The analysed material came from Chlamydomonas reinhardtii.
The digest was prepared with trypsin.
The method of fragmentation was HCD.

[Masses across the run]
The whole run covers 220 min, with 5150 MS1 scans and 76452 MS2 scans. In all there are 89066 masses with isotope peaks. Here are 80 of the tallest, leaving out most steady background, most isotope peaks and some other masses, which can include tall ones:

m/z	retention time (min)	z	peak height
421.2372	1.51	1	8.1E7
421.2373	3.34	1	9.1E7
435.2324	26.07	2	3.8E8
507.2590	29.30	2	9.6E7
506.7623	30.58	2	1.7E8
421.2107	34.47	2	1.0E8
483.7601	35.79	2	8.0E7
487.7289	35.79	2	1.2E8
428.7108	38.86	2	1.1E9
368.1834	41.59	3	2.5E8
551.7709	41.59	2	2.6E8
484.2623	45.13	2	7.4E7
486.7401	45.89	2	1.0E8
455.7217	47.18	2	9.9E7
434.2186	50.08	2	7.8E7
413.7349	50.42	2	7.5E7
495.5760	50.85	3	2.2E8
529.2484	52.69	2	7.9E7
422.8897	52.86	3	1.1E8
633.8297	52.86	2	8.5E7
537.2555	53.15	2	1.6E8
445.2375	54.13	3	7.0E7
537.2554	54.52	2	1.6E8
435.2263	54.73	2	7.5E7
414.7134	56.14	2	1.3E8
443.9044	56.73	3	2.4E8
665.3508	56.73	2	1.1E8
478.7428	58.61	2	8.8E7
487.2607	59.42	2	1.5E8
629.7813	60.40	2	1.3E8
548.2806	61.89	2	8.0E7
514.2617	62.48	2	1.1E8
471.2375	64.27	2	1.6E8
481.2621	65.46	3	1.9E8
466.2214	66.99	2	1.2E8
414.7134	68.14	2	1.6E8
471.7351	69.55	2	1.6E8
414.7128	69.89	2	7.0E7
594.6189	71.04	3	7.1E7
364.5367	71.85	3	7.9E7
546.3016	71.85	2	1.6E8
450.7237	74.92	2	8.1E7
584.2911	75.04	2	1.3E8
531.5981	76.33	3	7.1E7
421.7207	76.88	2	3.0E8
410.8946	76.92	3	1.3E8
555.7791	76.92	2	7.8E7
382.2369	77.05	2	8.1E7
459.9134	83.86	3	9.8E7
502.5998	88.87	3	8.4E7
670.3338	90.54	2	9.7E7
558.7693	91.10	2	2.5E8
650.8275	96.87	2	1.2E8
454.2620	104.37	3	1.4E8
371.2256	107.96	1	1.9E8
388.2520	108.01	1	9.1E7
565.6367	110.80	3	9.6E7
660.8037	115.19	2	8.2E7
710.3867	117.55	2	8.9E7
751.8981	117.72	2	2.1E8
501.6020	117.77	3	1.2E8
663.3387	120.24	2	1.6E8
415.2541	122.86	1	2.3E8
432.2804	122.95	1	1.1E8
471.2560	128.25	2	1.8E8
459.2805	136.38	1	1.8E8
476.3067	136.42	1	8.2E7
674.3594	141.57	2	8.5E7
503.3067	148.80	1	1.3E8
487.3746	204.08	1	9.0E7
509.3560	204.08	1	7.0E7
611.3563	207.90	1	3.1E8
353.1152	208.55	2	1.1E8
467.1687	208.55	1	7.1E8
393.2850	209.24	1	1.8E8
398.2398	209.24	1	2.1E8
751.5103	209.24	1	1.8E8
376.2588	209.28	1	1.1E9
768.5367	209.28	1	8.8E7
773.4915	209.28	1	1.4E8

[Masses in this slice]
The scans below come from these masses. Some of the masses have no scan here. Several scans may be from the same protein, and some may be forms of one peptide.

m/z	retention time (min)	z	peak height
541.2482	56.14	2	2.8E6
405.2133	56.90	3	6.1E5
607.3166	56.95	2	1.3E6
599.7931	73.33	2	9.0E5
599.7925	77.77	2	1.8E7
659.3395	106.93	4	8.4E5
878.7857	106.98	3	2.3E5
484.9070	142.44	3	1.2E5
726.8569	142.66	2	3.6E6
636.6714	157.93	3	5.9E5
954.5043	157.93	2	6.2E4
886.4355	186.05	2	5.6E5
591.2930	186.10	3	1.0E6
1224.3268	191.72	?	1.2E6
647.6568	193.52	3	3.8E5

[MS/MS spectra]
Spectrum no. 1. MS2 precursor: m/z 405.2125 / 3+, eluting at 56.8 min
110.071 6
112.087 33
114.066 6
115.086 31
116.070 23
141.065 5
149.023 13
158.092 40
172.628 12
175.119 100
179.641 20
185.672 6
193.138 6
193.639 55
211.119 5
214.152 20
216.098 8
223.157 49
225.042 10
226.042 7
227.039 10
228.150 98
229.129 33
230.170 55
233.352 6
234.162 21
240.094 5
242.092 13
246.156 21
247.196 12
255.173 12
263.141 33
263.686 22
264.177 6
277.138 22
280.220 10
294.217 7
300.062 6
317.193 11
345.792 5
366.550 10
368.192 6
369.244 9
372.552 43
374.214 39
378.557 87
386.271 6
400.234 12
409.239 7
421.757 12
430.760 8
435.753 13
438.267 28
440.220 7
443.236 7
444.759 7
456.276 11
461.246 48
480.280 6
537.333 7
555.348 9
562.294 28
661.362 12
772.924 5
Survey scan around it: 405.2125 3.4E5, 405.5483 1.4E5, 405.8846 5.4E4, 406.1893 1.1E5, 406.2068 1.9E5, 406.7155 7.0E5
Identified fragments: y1 +R (175.119); y2 +A (246.156); y3 +A (317.193); y4 +G (374.214); y5 +S (461.246); y6 +T (562.294); y7 +V (661.362); b1 +(tmt)-R (386.271); b1(2+) (193.639); b2(2+) +S(ph) (277.138); y1-NH3 (158.092); y2-NH3 (229.129); y5-H2O (443.236); b2-H3PO4(2+) (228.150); b4-H2O(2+) (368.192); b6-H3PO4(2+) (400.234); b6-H2O(2+) (440.220); b7-H3PO4(2+) (435.753); prec-H3PO4(3+) (372.552); SGA internal (216.098); Imm-R-NH3 (112.087); whole tag (230.170)
Likeliest peptide: (tmt)-RS(ph)VTSGAAR - near certain, 99%
Source protein: Uncharacterized protein (CHLRE_04g228550v5, A0A2K3DUU5)

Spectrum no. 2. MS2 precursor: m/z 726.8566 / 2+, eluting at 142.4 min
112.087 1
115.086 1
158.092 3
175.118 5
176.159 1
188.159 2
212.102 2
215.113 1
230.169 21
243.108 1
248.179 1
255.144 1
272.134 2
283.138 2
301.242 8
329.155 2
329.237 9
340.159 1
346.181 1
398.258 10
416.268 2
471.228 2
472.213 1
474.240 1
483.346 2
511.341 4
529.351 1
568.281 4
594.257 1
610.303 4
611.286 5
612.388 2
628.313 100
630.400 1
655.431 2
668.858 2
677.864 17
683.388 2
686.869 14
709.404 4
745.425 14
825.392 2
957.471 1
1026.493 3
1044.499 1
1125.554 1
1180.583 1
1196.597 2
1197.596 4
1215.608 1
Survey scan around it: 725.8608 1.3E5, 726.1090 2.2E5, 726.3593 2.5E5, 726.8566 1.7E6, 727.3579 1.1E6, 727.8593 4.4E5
Identified fragments: y1 +R (175.118); y4 +GGG (346.181); y6 +GA (474.240); y8 +PG (628.313); b1 +(tmt)-V (329.237); b2 +S (416.268); b3 +L (529.351); b5 +T(ph)D (825.392); y1-NH3 (158.092); y2-NH3 (215.113); y3-NH3 (272.134); y4-NH3 (329.155); y8-NH3 (611.286); y12-H3PO4 (1026.493); b2-H2O (398.258); b3-H2O (511.341); b4-H3PO4 (612.388); a1 (301.242); prec-H3PO4(2+) (677.864); PGG internal (212.102); GGAG internal (243.108); PGGA internal (283.138); PGGAG internal (340.159); Imm-R-NH3 (112.087); whole tag (230.169)
Likeliest peptide: (tmt)-VSLT(ph)DPGGAGGGR - toss-up, 55%; alternatively (tmt)-VS(ph)LTDPGGAGGGR - toss-up, 40%
Source protein: EF-hand domain-containing protein (CHLRE_07g313850v5, A0A2K3DIJ7)

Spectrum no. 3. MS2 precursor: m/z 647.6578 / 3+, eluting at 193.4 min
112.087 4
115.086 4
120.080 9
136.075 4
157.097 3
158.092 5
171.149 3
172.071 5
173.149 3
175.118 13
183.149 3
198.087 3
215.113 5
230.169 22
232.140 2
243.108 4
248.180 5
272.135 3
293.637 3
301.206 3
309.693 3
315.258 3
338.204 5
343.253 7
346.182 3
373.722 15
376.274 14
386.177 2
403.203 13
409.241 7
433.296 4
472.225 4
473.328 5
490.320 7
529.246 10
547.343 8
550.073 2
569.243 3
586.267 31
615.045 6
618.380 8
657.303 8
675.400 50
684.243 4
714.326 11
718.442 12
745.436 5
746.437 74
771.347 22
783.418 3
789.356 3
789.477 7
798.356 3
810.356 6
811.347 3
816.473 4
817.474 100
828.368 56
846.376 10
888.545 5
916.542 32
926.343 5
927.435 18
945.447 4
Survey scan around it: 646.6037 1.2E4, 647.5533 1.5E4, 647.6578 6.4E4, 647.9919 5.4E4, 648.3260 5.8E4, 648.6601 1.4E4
Identified fragments: y1 +R (175.118); y2 +G (232.140); y4 +GG (346.182); y5 +G (403.203); y8 +GGS(ph) (684.243); y12 (926.343); b1 +(tmt)-L (343.253); b2 +F (490.320); b3 +G (547.343); b4 +A (618.380); b5 +G (675.400); b6 +A (746.437); b7 +A (817.474); b8 +V (916.542); y1-NH3 (158.092); y2-NH3 (215.113); y3-NH3 (272.135); y5-NH3 (386.177); y6-H3PO4 (472.225); y7-H3PO4 (529.246); y8-H3PO4 (586.267); y8-H3PO4(2+) (293.637); y9-H3PO4 (657.303); y10-H3PO4 (714.326); y11-H3PO4 (771.347); y12-H3PO4 (828.368); y13-H3PO4 (927.435); a1 (315.258); a6 (718.442); a7 (789.477); a8 (888.545); VG internal (157.097); GGG internal (172.071); GGGA internal (243.108); Imm-R-NH3 (112.087); Imm-F (120.080); whole tag (230.169)
Likeliest peptide: (tmt)-LFGAGAAVVGGGAGGS(ph)GGGGR - near certain, 99%
Source protein: EF-hand domain-containing protein (CHLRE_07g313850v5, A0A2K3DIJ7)

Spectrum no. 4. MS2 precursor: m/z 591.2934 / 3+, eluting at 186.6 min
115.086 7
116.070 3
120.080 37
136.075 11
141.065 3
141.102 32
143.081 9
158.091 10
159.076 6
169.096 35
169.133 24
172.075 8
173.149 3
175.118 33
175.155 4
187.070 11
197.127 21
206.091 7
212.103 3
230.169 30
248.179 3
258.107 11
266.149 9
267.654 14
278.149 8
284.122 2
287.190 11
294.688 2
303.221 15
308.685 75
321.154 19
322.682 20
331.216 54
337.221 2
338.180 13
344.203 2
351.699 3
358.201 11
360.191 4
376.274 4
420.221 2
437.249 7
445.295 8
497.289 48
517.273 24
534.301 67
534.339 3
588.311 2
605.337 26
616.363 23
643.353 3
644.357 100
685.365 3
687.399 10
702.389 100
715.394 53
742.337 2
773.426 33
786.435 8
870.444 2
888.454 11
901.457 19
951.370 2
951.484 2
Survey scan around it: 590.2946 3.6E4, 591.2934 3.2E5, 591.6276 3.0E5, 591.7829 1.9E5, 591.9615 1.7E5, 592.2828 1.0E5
Identified fragments: y1 +R (175.118); y2 +Y (338.180); y3 +V (437.249); y4 +P (534.301); y4(2+) (267.654); y5 +A (605.337); y6 +P (702.389); y6(2+) (351.699); y7 +A (773.426); y8 +D (888.454); b1 +(tmt)-T (331.216); b4 +PS(ph)F (742.337); y1-NH3 (158.091); y2-NH3 (321.154); y3-NH3 (420.221); y4-NH3 (517.273); y5-NH3 (588.311); y6-NH3 (685.365); y8-H2O (870.444); b3-H3PO4 (497.289); b4-H3PO4 (644.357); b5-H3PO4 (715.394); b6-H3PO4 (786.435); b7-H3PO4 (901.457); a1 (303.221); AA-CO internal (115.086); AP-CO internal (141.102); AA internal (143.081); AD-CO internal (159.076); AP internal (169.096); PV-CO internal (169.133); AD internal (187.070); PV internal (197.127); AAD internal (258.107); PAP internal (266.149); DAP internal (284.122); PVY internal (360.191); Imm-F (120.080); Imm-Y (136.075); whole tag (230.169)
Likeliest peptide: (tmt)-TPS(ph)FAADAPAPVYR - near certain, 98%
Source protein: Uncharacterized protein (CHLRE_04g228550v5, A0A2K3DUU5)

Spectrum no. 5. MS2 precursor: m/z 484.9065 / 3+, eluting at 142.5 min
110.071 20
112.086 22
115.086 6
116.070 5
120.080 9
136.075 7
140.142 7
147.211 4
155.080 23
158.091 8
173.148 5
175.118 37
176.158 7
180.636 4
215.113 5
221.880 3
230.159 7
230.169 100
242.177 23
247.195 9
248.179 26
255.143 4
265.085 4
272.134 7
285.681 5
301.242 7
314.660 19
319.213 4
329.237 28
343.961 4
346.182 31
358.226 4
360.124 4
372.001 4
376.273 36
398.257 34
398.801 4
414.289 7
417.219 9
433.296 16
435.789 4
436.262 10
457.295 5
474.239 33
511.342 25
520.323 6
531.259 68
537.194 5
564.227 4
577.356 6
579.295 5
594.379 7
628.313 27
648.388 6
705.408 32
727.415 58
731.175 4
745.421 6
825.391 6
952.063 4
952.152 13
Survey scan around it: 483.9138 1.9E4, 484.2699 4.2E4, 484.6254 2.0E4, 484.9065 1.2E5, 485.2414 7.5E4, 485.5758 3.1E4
Identified fragments: y1 +R (175.118); y4 +GGG (346.182); y5 +A (417.219); y6 +G (474.239); y7 +G (531.259); y8 +P (628.313); y8(2+) (314.660); b1 +(tmt)-V (329.237); b5 (825.391); y1-NH3 (158.091); y2-NH3 (215.113); y3-NH3 (272.134); b2-H3PO4 (398.257); b3-H3PO4 (511.342); b5-H3PO4 (727.415); a1 (301.242); PG internal (155.080); Imm-R-NH3 (112.086); whole tag (230.169)
Likeliest peptide: (tmt)-VS(ph)LTDPGGAGGGR - very likely, 95%
Source protein: EF-hand domain-containing protein (CHLRE_07g313850v5, A0A2K3DIJ7)

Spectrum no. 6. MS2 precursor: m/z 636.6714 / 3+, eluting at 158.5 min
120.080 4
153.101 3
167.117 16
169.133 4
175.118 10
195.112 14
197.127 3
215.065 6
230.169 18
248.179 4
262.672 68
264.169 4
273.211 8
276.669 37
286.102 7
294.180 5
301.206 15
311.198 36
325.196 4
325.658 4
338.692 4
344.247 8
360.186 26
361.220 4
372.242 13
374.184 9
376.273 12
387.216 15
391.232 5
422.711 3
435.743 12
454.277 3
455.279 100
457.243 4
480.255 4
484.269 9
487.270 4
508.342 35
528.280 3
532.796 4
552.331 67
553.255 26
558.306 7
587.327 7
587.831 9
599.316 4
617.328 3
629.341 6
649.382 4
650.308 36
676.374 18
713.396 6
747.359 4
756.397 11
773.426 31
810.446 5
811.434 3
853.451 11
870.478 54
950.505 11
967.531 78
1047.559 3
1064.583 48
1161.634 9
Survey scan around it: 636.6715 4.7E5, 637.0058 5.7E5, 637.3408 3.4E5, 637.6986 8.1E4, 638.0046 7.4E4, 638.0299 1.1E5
Identified fragments: y1 +R (175.118); y4 +YAA (480.255); y6 +PV (676.374); y6(2+) (338.692); y7 +P (773.426); y7(2+) (387.216); y8 +P (870.478); y8(2+) (435.743); y9 +P (967.531); y9(2+) (484.269); y10 +P (1064.583); y10(2+) (532.796); y11 +P (1161.634); b1 +(tmt)-A (301.206); b2 +A (372.242); b3 +T(ph) (553.255); b4 +P (650.308); b5 +P (747.359); y7-NH3 (756.397); y8-NH3 (853.451); y9-NH3 (950.505); y10-NH3 (1047.559); b3-H3PO4 (455.279); b4-H3PO4 (552.331); b5-H3PO4 (649.382); a1 (273.211); a2 (344.247); PP-CO internal (167.117); PV-CO internal (169.133); PP internal (195.112); PV internal (197.127); PPV internal (294.180); PPPV internal (391.232); PPVY internal (457.243); PPVYA internal (528.280); PPVYAA internal (599.316); whole tag (230.169)
Likeliest peptide: (tmt)-AAT(ph)PPPPPPPPVYAAR - near certain, 99%
Source protein: Uncharacterized protein (CHLRE_04g228550v5, A0A2K3DUU5)

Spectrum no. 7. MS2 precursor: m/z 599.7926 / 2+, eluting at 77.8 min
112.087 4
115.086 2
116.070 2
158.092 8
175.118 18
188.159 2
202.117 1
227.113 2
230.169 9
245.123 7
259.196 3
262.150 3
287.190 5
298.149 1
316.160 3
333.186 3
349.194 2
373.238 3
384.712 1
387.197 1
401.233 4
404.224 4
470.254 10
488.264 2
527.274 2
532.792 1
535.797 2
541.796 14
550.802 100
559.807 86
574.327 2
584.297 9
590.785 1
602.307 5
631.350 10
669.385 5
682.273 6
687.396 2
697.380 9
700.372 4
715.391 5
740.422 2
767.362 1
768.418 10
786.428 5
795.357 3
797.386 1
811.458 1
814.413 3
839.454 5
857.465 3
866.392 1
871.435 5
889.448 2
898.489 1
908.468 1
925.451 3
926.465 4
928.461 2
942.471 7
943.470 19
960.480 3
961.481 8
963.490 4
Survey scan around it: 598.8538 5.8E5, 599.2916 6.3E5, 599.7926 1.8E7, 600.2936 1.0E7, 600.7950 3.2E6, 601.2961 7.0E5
Identified fragments: y1 +R (175.118); y2 +S (262.150); y3 +A (333.186); y4 +A (404.224); y6 +GL (574.327); y7 +G (631.350); b1 +(tmt)-G (287.190); b2 +N (401.233); b5 +S(ph)GG (682.273); b6 +L (795.357); b7 +A (866.392); y1-NH3 (158.092); y2-NH3 (245.123); y3-NH3 (316.160); y4-NH3 (387.197); y8-H3PO4 (700.372); y9-H3PO4 (814.413); b3-H3PO4 (470.254); b4-H3PO4 (527.274); b5-H3PO4 (584.297); b6-H3PO4 (697.380); b7-H3PO4 (768.418); b8-H3PO4 (839.454); a1 (259.196); a2 (373.238); a6 (767.362); prec-H3PO4(2+) (550.802); prec-H2O(2+) (590.785); Imm-R-NH3 (112.087); whole tag (230.169)
Likeliest peptide: (tmt)-GNS(ph)GGLAASR - near certain, 99%
Source protein: EF-hand domain-containing protein (CHLRE_07g313850v5, A0A2K3DIJ7)

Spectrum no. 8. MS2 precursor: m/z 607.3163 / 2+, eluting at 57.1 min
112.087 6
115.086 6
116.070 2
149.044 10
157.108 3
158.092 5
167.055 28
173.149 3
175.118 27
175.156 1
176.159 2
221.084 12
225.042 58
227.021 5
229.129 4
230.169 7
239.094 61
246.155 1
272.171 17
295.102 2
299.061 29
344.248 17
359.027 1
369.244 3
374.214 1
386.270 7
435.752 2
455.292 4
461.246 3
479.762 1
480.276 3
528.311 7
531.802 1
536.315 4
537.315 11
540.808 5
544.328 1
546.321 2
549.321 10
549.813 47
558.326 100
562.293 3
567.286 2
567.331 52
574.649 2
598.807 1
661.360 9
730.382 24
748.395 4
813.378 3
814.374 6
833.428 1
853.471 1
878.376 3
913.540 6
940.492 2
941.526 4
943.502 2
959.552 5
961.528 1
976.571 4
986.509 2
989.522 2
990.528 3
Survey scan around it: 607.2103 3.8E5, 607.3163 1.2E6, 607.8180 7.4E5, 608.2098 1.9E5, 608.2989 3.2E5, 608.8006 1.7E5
The same neutral mass as scan 1, in a different charge state and at about the same time. The peaks in common include scan 1's b1, y1, y2, y4, y5, y6 and y7.
Identified fragments: y1 +R (175.118); y2 +A (246.155); y4 +GA (374.214); y5 +S (461.246); y6 +T (562.293); y7 +V (661.360); b1 +(tmt)-R (386.270); y1-H2O (157.108); y1-NH3 (158.092); y2-NH3 (229.129); y8-H3PO4 (730.382); b2-H3PO4 (455.292); b7-H3PO4(2+) (435.752); b8-H3PO4 (941.526); prec-H3PO4(2+) (558.326); prec-NH3(2+) (598.807); Imm-R-NH3 (112.087); whole tag (230.169)
Likeliest peptide: (tmt)-RS(ph)VTSGAAR - near certain, 99%
Source protein: Uncharacterized protein (CHLRE_04g228550v5, A0A2K3DUU5)

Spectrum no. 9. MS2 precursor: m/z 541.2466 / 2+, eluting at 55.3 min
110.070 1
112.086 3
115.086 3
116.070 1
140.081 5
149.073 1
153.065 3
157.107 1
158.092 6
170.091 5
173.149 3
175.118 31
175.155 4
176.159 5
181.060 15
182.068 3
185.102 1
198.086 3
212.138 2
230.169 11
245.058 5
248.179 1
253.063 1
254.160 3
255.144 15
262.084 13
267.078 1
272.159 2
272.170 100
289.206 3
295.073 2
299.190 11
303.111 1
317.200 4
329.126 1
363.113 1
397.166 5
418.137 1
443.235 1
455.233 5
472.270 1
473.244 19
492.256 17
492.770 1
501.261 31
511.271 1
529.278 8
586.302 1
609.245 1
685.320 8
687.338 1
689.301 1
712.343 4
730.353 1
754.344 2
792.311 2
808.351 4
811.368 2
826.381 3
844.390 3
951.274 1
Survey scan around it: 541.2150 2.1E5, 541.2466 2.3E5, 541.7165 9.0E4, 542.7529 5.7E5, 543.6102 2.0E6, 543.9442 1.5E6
Identified fragments: y1 +R (175.118); y2 +P (272.170); y5 +GGS (473.244); y7 +PD (685.320); b1 +(tmt)-S(ph) (397.166); b3 +PD (609.245); y1-H2O (157.107); y1-NH3 (158.092); y2-H2O (254.160); y2-NH3 (255.144); y5-H2O (455.233); b3-H3PO4 (511.271); b6-H3PO4 (712.343); b6-H2O (792.311); prec-H3PO4(2+) (492.256); Imm-R-NH3 (112.086); whole tag (230.169)
Likeliest peptide: (tmt)-S(ph)PDGGSPR - very likely, 85%; alternatively (tmt)-SPDGGS(ph)PR - long shot, 5%
Source protein: EF-hand domain-containing protein (CHLRE_07g313850v5, A0A2K3DIJ7)

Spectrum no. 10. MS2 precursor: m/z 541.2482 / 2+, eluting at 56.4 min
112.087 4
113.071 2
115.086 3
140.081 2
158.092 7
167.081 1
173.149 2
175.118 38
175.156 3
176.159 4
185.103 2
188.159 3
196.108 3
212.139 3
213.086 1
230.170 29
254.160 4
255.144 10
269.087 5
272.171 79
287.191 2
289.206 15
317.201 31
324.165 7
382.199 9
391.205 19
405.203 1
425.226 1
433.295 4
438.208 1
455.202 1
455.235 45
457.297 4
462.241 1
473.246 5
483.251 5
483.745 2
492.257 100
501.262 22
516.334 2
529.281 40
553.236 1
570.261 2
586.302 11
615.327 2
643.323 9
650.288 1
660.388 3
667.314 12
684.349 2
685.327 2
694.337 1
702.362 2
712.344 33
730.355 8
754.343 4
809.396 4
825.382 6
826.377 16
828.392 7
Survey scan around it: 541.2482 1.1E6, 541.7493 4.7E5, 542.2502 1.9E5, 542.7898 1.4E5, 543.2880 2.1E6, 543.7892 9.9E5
Identified fragments: y1 +R (175.118); y2 +P (272.171); b1 +(tmt)-S (317.201); b3 +PD (529.281); b4 +G (586.302); b5 +G (643.323); y1-NH3 (158.092); y2-H2O (254.160); y2-NH3 (255.144); y5-H3PO4 (455.235); y6-H3PO4 (570.261); y7-H3PO4 (667.314); b6-H3PO4 (712.344); b7-H3PO4 (809.396); a1 (289.206); a5 (615.327); prec-H3PO4(2+) (492.257); PD internal (213.086); Imm-R-NH3 (112.087); whole tag (230.170)
Likeliest peptide: (tmt)-SPDGGS(ph)PR - near certain, 99%
Source protein: EF-hand domain-containing protein (CHLRE_07g313850v5, A0A2K3DIJ7)

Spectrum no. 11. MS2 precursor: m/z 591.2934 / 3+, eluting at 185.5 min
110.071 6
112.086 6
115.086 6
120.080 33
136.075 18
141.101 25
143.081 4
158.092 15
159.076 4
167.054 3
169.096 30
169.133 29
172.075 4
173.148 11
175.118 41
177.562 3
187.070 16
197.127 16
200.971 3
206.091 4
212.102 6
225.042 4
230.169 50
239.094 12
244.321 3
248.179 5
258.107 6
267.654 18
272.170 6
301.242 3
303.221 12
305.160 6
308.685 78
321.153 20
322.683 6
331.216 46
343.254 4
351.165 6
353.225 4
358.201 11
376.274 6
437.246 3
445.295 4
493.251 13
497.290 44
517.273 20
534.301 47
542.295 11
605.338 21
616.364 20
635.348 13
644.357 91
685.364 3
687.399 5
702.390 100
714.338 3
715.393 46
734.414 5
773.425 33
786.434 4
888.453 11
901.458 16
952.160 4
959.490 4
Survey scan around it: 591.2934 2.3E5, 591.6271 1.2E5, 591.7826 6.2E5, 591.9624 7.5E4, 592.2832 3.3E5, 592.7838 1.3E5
The same precursor as scan 4. The peaks in common include that scan's y1, y3, y4, y4(2+), y5, y6, y7 and y8.
Identified fragments: y1 +R (175.118); y3 +VY (437.246); y4 +P (534.301); y4(2+) (267.654); y5 +A (605.338); y6 +P (702.390); y7 +A (773.425); y8 +D (888.453); y9 +A (959.490); b1 +(tmt)-T (331.216); y1-NH3 (158.092); y2-NH3 (321.153); y4-NH3 (517.273); y6-NH3 (685.364); b3-H3PO4 (497.290); b4-H3PO4 (644.357); b5-H3PO4 (715.393); b6-H3PO4 (786.434); b7-H3PO4 (901.458); a1 (303.221); AA-CO internal (115.086); AP-CO internal (141.101); AA internal (143.081); AD-CO internal (159.076); AP internal (169.096); PV-CO internal (169.133); AD internal (187.070); PV internal (197.127); AAD internal (258.107); Imm-R-NH3 (112.086); Imm-F (120.080); Imm-Y (136.075); whole tag (230.169)
Likeliest peptide: (tmt)-TPS(ph)FAADAPAPVYR - near certain, 98%
Source protein: Uncharacterized protein (CHLRE_04g228550v5, A0A2K3DUU5)

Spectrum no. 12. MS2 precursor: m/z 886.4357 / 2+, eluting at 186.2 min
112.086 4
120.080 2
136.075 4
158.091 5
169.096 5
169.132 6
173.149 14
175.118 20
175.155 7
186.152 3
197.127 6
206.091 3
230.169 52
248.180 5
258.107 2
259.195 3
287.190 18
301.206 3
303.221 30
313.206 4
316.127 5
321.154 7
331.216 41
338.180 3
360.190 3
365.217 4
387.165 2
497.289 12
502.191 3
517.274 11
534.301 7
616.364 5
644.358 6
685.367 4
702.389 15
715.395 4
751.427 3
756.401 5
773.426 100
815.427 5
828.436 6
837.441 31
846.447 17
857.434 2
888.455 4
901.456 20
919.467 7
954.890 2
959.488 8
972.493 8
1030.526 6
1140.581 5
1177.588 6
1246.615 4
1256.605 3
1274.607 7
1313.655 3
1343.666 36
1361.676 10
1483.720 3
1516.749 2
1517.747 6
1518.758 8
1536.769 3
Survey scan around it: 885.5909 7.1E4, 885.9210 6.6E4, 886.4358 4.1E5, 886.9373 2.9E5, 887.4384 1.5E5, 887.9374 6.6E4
Same neutral mass as scan 4, in a different charge state and at about the same time. Recurring here: that scan's b1, y1, y2, y4, y6, y7 and y8.
Identified fragments: y1 +R (175.118); y2 +Y (338.180); y4 +PV (534.301); y6 +PA (702.389); y7 +A (773.426); y8 +D (888.455); y9 +A (959.488); y10 +A (1030.526); y11 +F (1177.588); b1 +(tmt)-T (331.216); y1-NH3 (158.091); y2-NH3 (321.154); y4-NH3 (517.274); y6-NH3 (685.367); y7-NH3 (756.401); y12-H3PO4 (1246.615); y13-H3PO4 (1343.666); b3-H3PO4 (497.289); b4-H3PO4 (644.358); b5-H3PO4 (715.395); b7-H3PO4 (901.456); b8-H3PO4 (972.493); b10-H3PO4 (1140.581); a1 (303.221); prec-H3PO4(2+) (837.441); AP internal (169.096); PV-CO internal (169.132); PV internal (197.127); AAD internal (258.107); PVY internal (360.190); PAPV internal (365.217); Imm-R-NH3 (112.086); Imm-F (120.080); Imm-Y (136.075); whole tag (230.169)
Likeliest peptide: (tmt)-TPS(ph)FAADAPAPVYR - near certain, 98%
Source protein: Uncharacterized protein (CHLRE_04g228550v5, A0A2K3DUU5)

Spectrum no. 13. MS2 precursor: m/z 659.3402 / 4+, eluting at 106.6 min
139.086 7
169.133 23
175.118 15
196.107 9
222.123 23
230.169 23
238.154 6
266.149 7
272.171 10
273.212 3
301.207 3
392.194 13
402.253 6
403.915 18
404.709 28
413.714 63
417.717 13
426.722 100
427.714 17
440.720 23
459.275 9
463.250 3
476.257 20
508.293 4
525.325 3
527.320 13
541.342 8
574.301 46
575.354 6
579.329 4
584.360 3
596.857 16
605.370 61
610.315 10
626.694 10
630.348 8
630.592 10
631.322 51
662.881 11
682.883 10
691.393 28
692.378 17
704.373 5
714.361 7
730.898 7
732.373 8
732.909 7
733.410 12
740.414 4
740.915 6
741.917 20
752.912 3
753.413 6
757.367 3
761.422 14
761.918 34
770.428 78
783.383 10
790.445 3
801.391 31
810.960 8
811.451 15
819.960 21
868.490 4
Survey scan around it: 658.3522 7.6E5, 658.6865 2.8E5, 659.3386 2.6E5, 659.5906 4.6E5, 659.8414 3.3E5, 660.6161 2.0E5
Identified fragments: y1 +R (175.118); y2 +P (272.171); y4 +PR (525.325); y8(2+) (541.342); y10(2+) +GA (605.370); y10(3+) (403.915); y11(2+) +D (662.881); y12(2+) +G (691.393); y13(2+) +T (741.917); y14(2+) +G (770.428); y15(2+) +V (819.960); y16(2+) +P (868.490); y16(3+) (579.329); b1 +(tmt)-A (301.207); b2 +T (402.253); b3 +G (459.275); b4 +D (574.301); b5 +G (631.322); b6 +T (732.373); y4-NH3 (508.293); y10-NH3(2+) (596.857); y12-NH3(2+) (682.883); y13-H2O(2+) (732.909); y13-NH3(2+) (733.410); y14-H2O(2+) (761.422); y14-NH3(2+) (761.918); y15-H2O(2+) (810.960); y15-NH3(2+) (811.451); b6-H2O (714.361); b7-H3PO4 (801.391); a1 (273.212); a6 (704.373); whole tag (230.169)
Likeliest peptide: (tmt)-ATGDGTS(ph)PVGTGDGAGAAK(tmt)PRPR - near certain, 98%
Source protein: Uncharacterized protein (CHLRE_04g228550v5, A0A2K3DUU5)

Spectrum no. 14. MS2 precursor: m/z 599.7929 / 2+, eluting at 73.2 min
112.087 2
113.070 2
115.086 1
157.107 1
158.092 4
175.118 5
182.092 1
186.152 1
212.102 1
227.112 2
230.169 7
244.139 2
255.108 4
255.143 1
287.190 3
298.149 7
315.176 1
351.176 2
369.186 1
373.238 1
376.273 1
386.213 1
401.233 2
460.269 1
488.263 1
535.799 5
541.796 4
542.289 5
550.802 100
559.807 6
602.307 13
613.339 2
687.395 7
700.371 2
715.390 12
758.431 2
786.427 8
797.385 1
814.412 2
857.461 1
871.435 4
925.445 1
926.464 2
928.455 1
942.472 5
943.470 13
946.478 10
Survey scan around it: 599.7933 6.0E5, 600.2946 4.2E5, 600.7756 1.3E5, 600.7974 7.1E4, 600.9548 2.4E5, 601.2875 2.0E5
Same precursor as scan 7, but 5 min earlier. A modification may sit on another residue here, which would move the fragments between the two sites. Recurring here: that scan's b1, b2 and y1.
Identified fragments: y1 +R (175.118); b1 +(tmt)-G (287.190); b2 +N (401.233); b3 +S (488.263); b5 +GG (602.307); b6 +L (715.390); b7 +A (786.427); b8 +A (857.461); y1-H2O (157.107); y1-NH3 (158.092); y2-H3PO4 (244.139); y3-H3PO4 (315.176); y4-H3PO4 (386.213); y7-H3PO4 (613.339); y8-H3PO4 (700.371); y9-H3PO4 (814.412); a2 (373.238); a3 (460.269); a6 (687.395); a7 (758.431); prec-H3PO4(2+) (550.802); Imm-R-NH3 (112.087); whole tag (230.169)
Likeliest peptide: (tmt)-GNSGGLAAS(ph)R - near certain, 99%
Source protein: EF-hand domain-containing protein (CHLRE_07g313850v5, A0A2K3DIJ7)

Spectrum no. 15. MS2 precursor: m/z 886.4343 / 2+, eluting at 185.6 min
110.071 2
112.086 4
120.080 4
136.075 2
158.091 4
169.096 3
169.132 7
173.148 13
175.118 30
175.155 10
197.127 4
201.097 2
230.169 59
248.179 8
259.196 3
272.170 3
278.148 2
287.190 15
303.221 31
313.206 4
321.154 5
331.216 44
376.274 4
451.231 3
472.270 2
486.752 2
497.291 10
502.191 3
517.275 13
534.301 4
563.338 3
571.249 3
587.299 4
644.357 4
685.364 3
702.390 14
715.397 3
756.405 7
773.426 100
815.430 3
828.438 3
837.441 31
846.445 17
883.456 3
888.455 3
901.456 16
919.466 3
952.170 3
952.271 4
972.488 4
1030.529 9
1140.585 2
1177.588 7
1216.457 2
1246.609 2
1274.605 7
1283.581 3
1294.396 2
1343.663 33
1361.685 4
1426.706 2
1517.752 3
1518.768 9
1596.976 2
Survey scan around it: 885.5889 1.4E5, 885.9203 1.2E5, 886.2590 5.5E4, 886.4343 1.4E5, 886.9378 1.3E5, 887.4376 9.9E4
The same precursor as scan 12. Recurring here: that scan's b1, y1, y4, y6, y7, y8, y10 and y11.
Identified fragments: y1 +R (175.118); y4 +PVY (534.301); y6 +PA (702.390); y7 +A (773.426); y8 +D (888.455); y10 +AA (1030.529); y11 +F (1177.588); b1 +(tmt)-T (331.216); y1-NH3 (158.091); y2-NH3 (321.154); y4-NH3 (517.275); y6-NH3 (685.364); y7-NH3 (756.405); y12-H3PO4 (1246.609); y13-H3PO4 (1343.663); b3-H3PO4 (497.291); b4-H3PO4 (644.357); b5-H3PO4 (715.397); b7-H3PO4 (901.456); b8-H3PO4 (972.488); b10-H3PO4 (1140.585); a1 (303.221); prec-H3PO4(2+) (837.441); AP internal (169.096); PV-CO internal (169.132); PV internal (197.127); Imm-R-NH3 (112.086); Imm-F (120.080); Imm-Y (136.075); whole tag (230.169)
Likeliest peptide: (tmt)-TPS(ph)FAADAPAPVYR - very likely, 90%; alternatively (tmt)-T(ph)PSFAADAPAPVYR - long shot, 10%
Source protein: Uncharacterized protein (CHLRE_04g228550v5, A0A2K3DUU5)

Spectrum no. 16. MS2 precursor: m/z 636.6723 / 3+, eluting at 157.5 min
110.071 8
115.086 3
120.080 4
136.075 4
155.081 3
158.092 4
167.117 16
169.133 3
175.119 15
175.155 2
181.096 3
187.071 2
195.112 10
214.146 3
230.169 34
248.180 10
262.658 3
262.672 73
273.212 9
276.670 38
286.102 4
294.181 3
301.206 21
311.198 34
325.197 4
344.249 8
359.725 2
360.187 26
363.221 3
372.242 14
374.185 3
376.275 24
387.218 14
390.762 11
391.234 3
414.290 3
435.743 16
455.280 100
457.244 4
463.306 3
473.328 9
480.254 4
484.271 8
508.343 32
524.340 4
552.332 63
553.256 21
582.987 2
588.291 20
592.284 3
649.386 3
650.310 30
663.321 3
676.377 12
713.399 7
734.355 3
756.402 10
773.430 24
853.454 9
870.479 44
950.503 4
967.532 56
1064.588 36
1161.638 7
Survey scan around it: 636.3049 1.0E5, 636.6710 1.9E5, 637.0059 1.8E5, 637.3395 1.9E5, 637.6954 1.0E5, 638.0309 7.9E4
The same precursor as scan 6. The peaks in common include that scan's y7, y7(2+), y8, y8(2+), y9, y9(2+), y10 and y11.
Identified fragments: y1 +R (175.119); y4 +YAA (480.254); y6 +PV (676.377); y7 +P (773.430); y7(2+) (387.218); y8 +P (870.479); y8(2+) (435.743); y9 +P (967.532); y9(2+) (484.271); y10 +P (1064.588); y11 +P (1161.638); b1 +(tmt)-A (301.206); b2 +A (372.242); b3 +T(ph) (553.256); b4 +P (650.310); y1-NH3 (158.092); y7-NH3 (756.402); y8-NH3 (853.454); y9-NH3 (950.503); b3-H3PO4 (455.280); b4-H3PO4 (552.332); b5-H3PO4 (649.386); a1 (273.212); a2 (344.249); PP-CO internal (167.117); PP internal (195.112); PPV internal (294.181); PPPV internal (391.234); PPVY internal (457.244); Imm-Y (136.075); whole tag (230.169)
Likeliest peptide: (tmt)-AAT(ph)PPPPPPPPVYAAR - near certain, 99%
Source protein: Uncharacterized protein (CHLRE_04g228550v5, A0A2K3DUU5)

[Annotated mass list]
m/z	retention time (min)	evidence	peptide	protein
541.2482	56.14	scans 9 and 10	(tmt)-SPDGGS(ph)PR	EF-hand domain-containing protein (A0A2K3DIJ7)
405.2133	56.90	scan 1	(tmt)-RS(ph)VTSGAAR	Uncharacterized protein (A0A2K3DUU5)
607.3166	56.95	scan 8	(tmt)-RS(ph)VTSGAAR	Uncharacterized protein (A0A2K3DUU5)
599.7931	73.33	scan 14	(tmt)-GNSGGLAAS(ph)R	EF-hand domain-containing protein (A0A2K3DIJ7)
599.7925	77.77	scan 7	(tmt)-GNS(ph)GGLAASR	EF-hand domain-containing protein (A0A2K3DIJ7)
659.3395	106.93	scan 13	(tmt)-ATGDGTS(ph)PVGTGDGAGAAK(tmt)PRPR	Uncharacterized protein (A0A2K3DUU5)
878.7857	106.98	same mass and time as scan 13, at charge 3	(tmt)-ATGDGTS(ph)PVGTGDGAGAAK(tmt)PRPR	Uncharacterized protein (A0A2K3DUU5)
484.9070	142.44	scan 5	(tmt)-VS(ph)LTDPGGAGGGR	EF-hand domain-containing protein (A0A2K3DIJ7)
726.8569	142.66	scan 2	(tmt)-VSLT(ph)DPGGAGGGR (site uncertain)	EF-hand domain-containing protein (A0A2K3DIJ7)
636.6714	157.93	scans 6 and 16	(tmt)-AAT(ph)PPPPPPPPVYAAR	Uncharacterized protein (A0A2K3DUU5)
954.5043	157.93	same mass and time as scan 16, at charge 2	(tmt)-AAT(ph)PPPPPPPPVYAAR	Uncharacterized protein (A0A2K3DUU5)
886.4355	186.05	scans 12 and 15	(tmt)-TPS(ph)FAADAPAPVYR	Uncharacterized protein (A0A2K3DUU5)
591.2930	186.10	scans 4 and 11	(tmt)-TPS(ph)FAADAPAPVYR	Uncharacterized protein (A0A2K3DUU5)
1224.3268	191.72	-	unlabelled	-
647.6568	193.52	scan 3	(tmt)-LFGAGAAVVGGGAGGS(ph)GGGGR	EF-hand domain-containing protein (A0A2K3DIJ7)

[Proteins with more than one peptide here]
- Scans 1, 4, 6, 8, 11, 12, 13, 15 and 16: 4 peptides of Uncharacterized protein (CHLRE_04g228550v5, A0A2K3DUU5). These scans cover residues 62-75, 759-774, 1179-1187 and 1445-1467 of its 3679 residues.
- Scans 2, 3, 5, 7, 9, 10 and 14: 4 peptides of EF-hand domain-containing protein (CHLRE_07g313850v5, A0A2K3DIJ7). These scans cover residues 19-31, 1089-1098, 1204-1224 and 1284-1291 of its 1309 residues.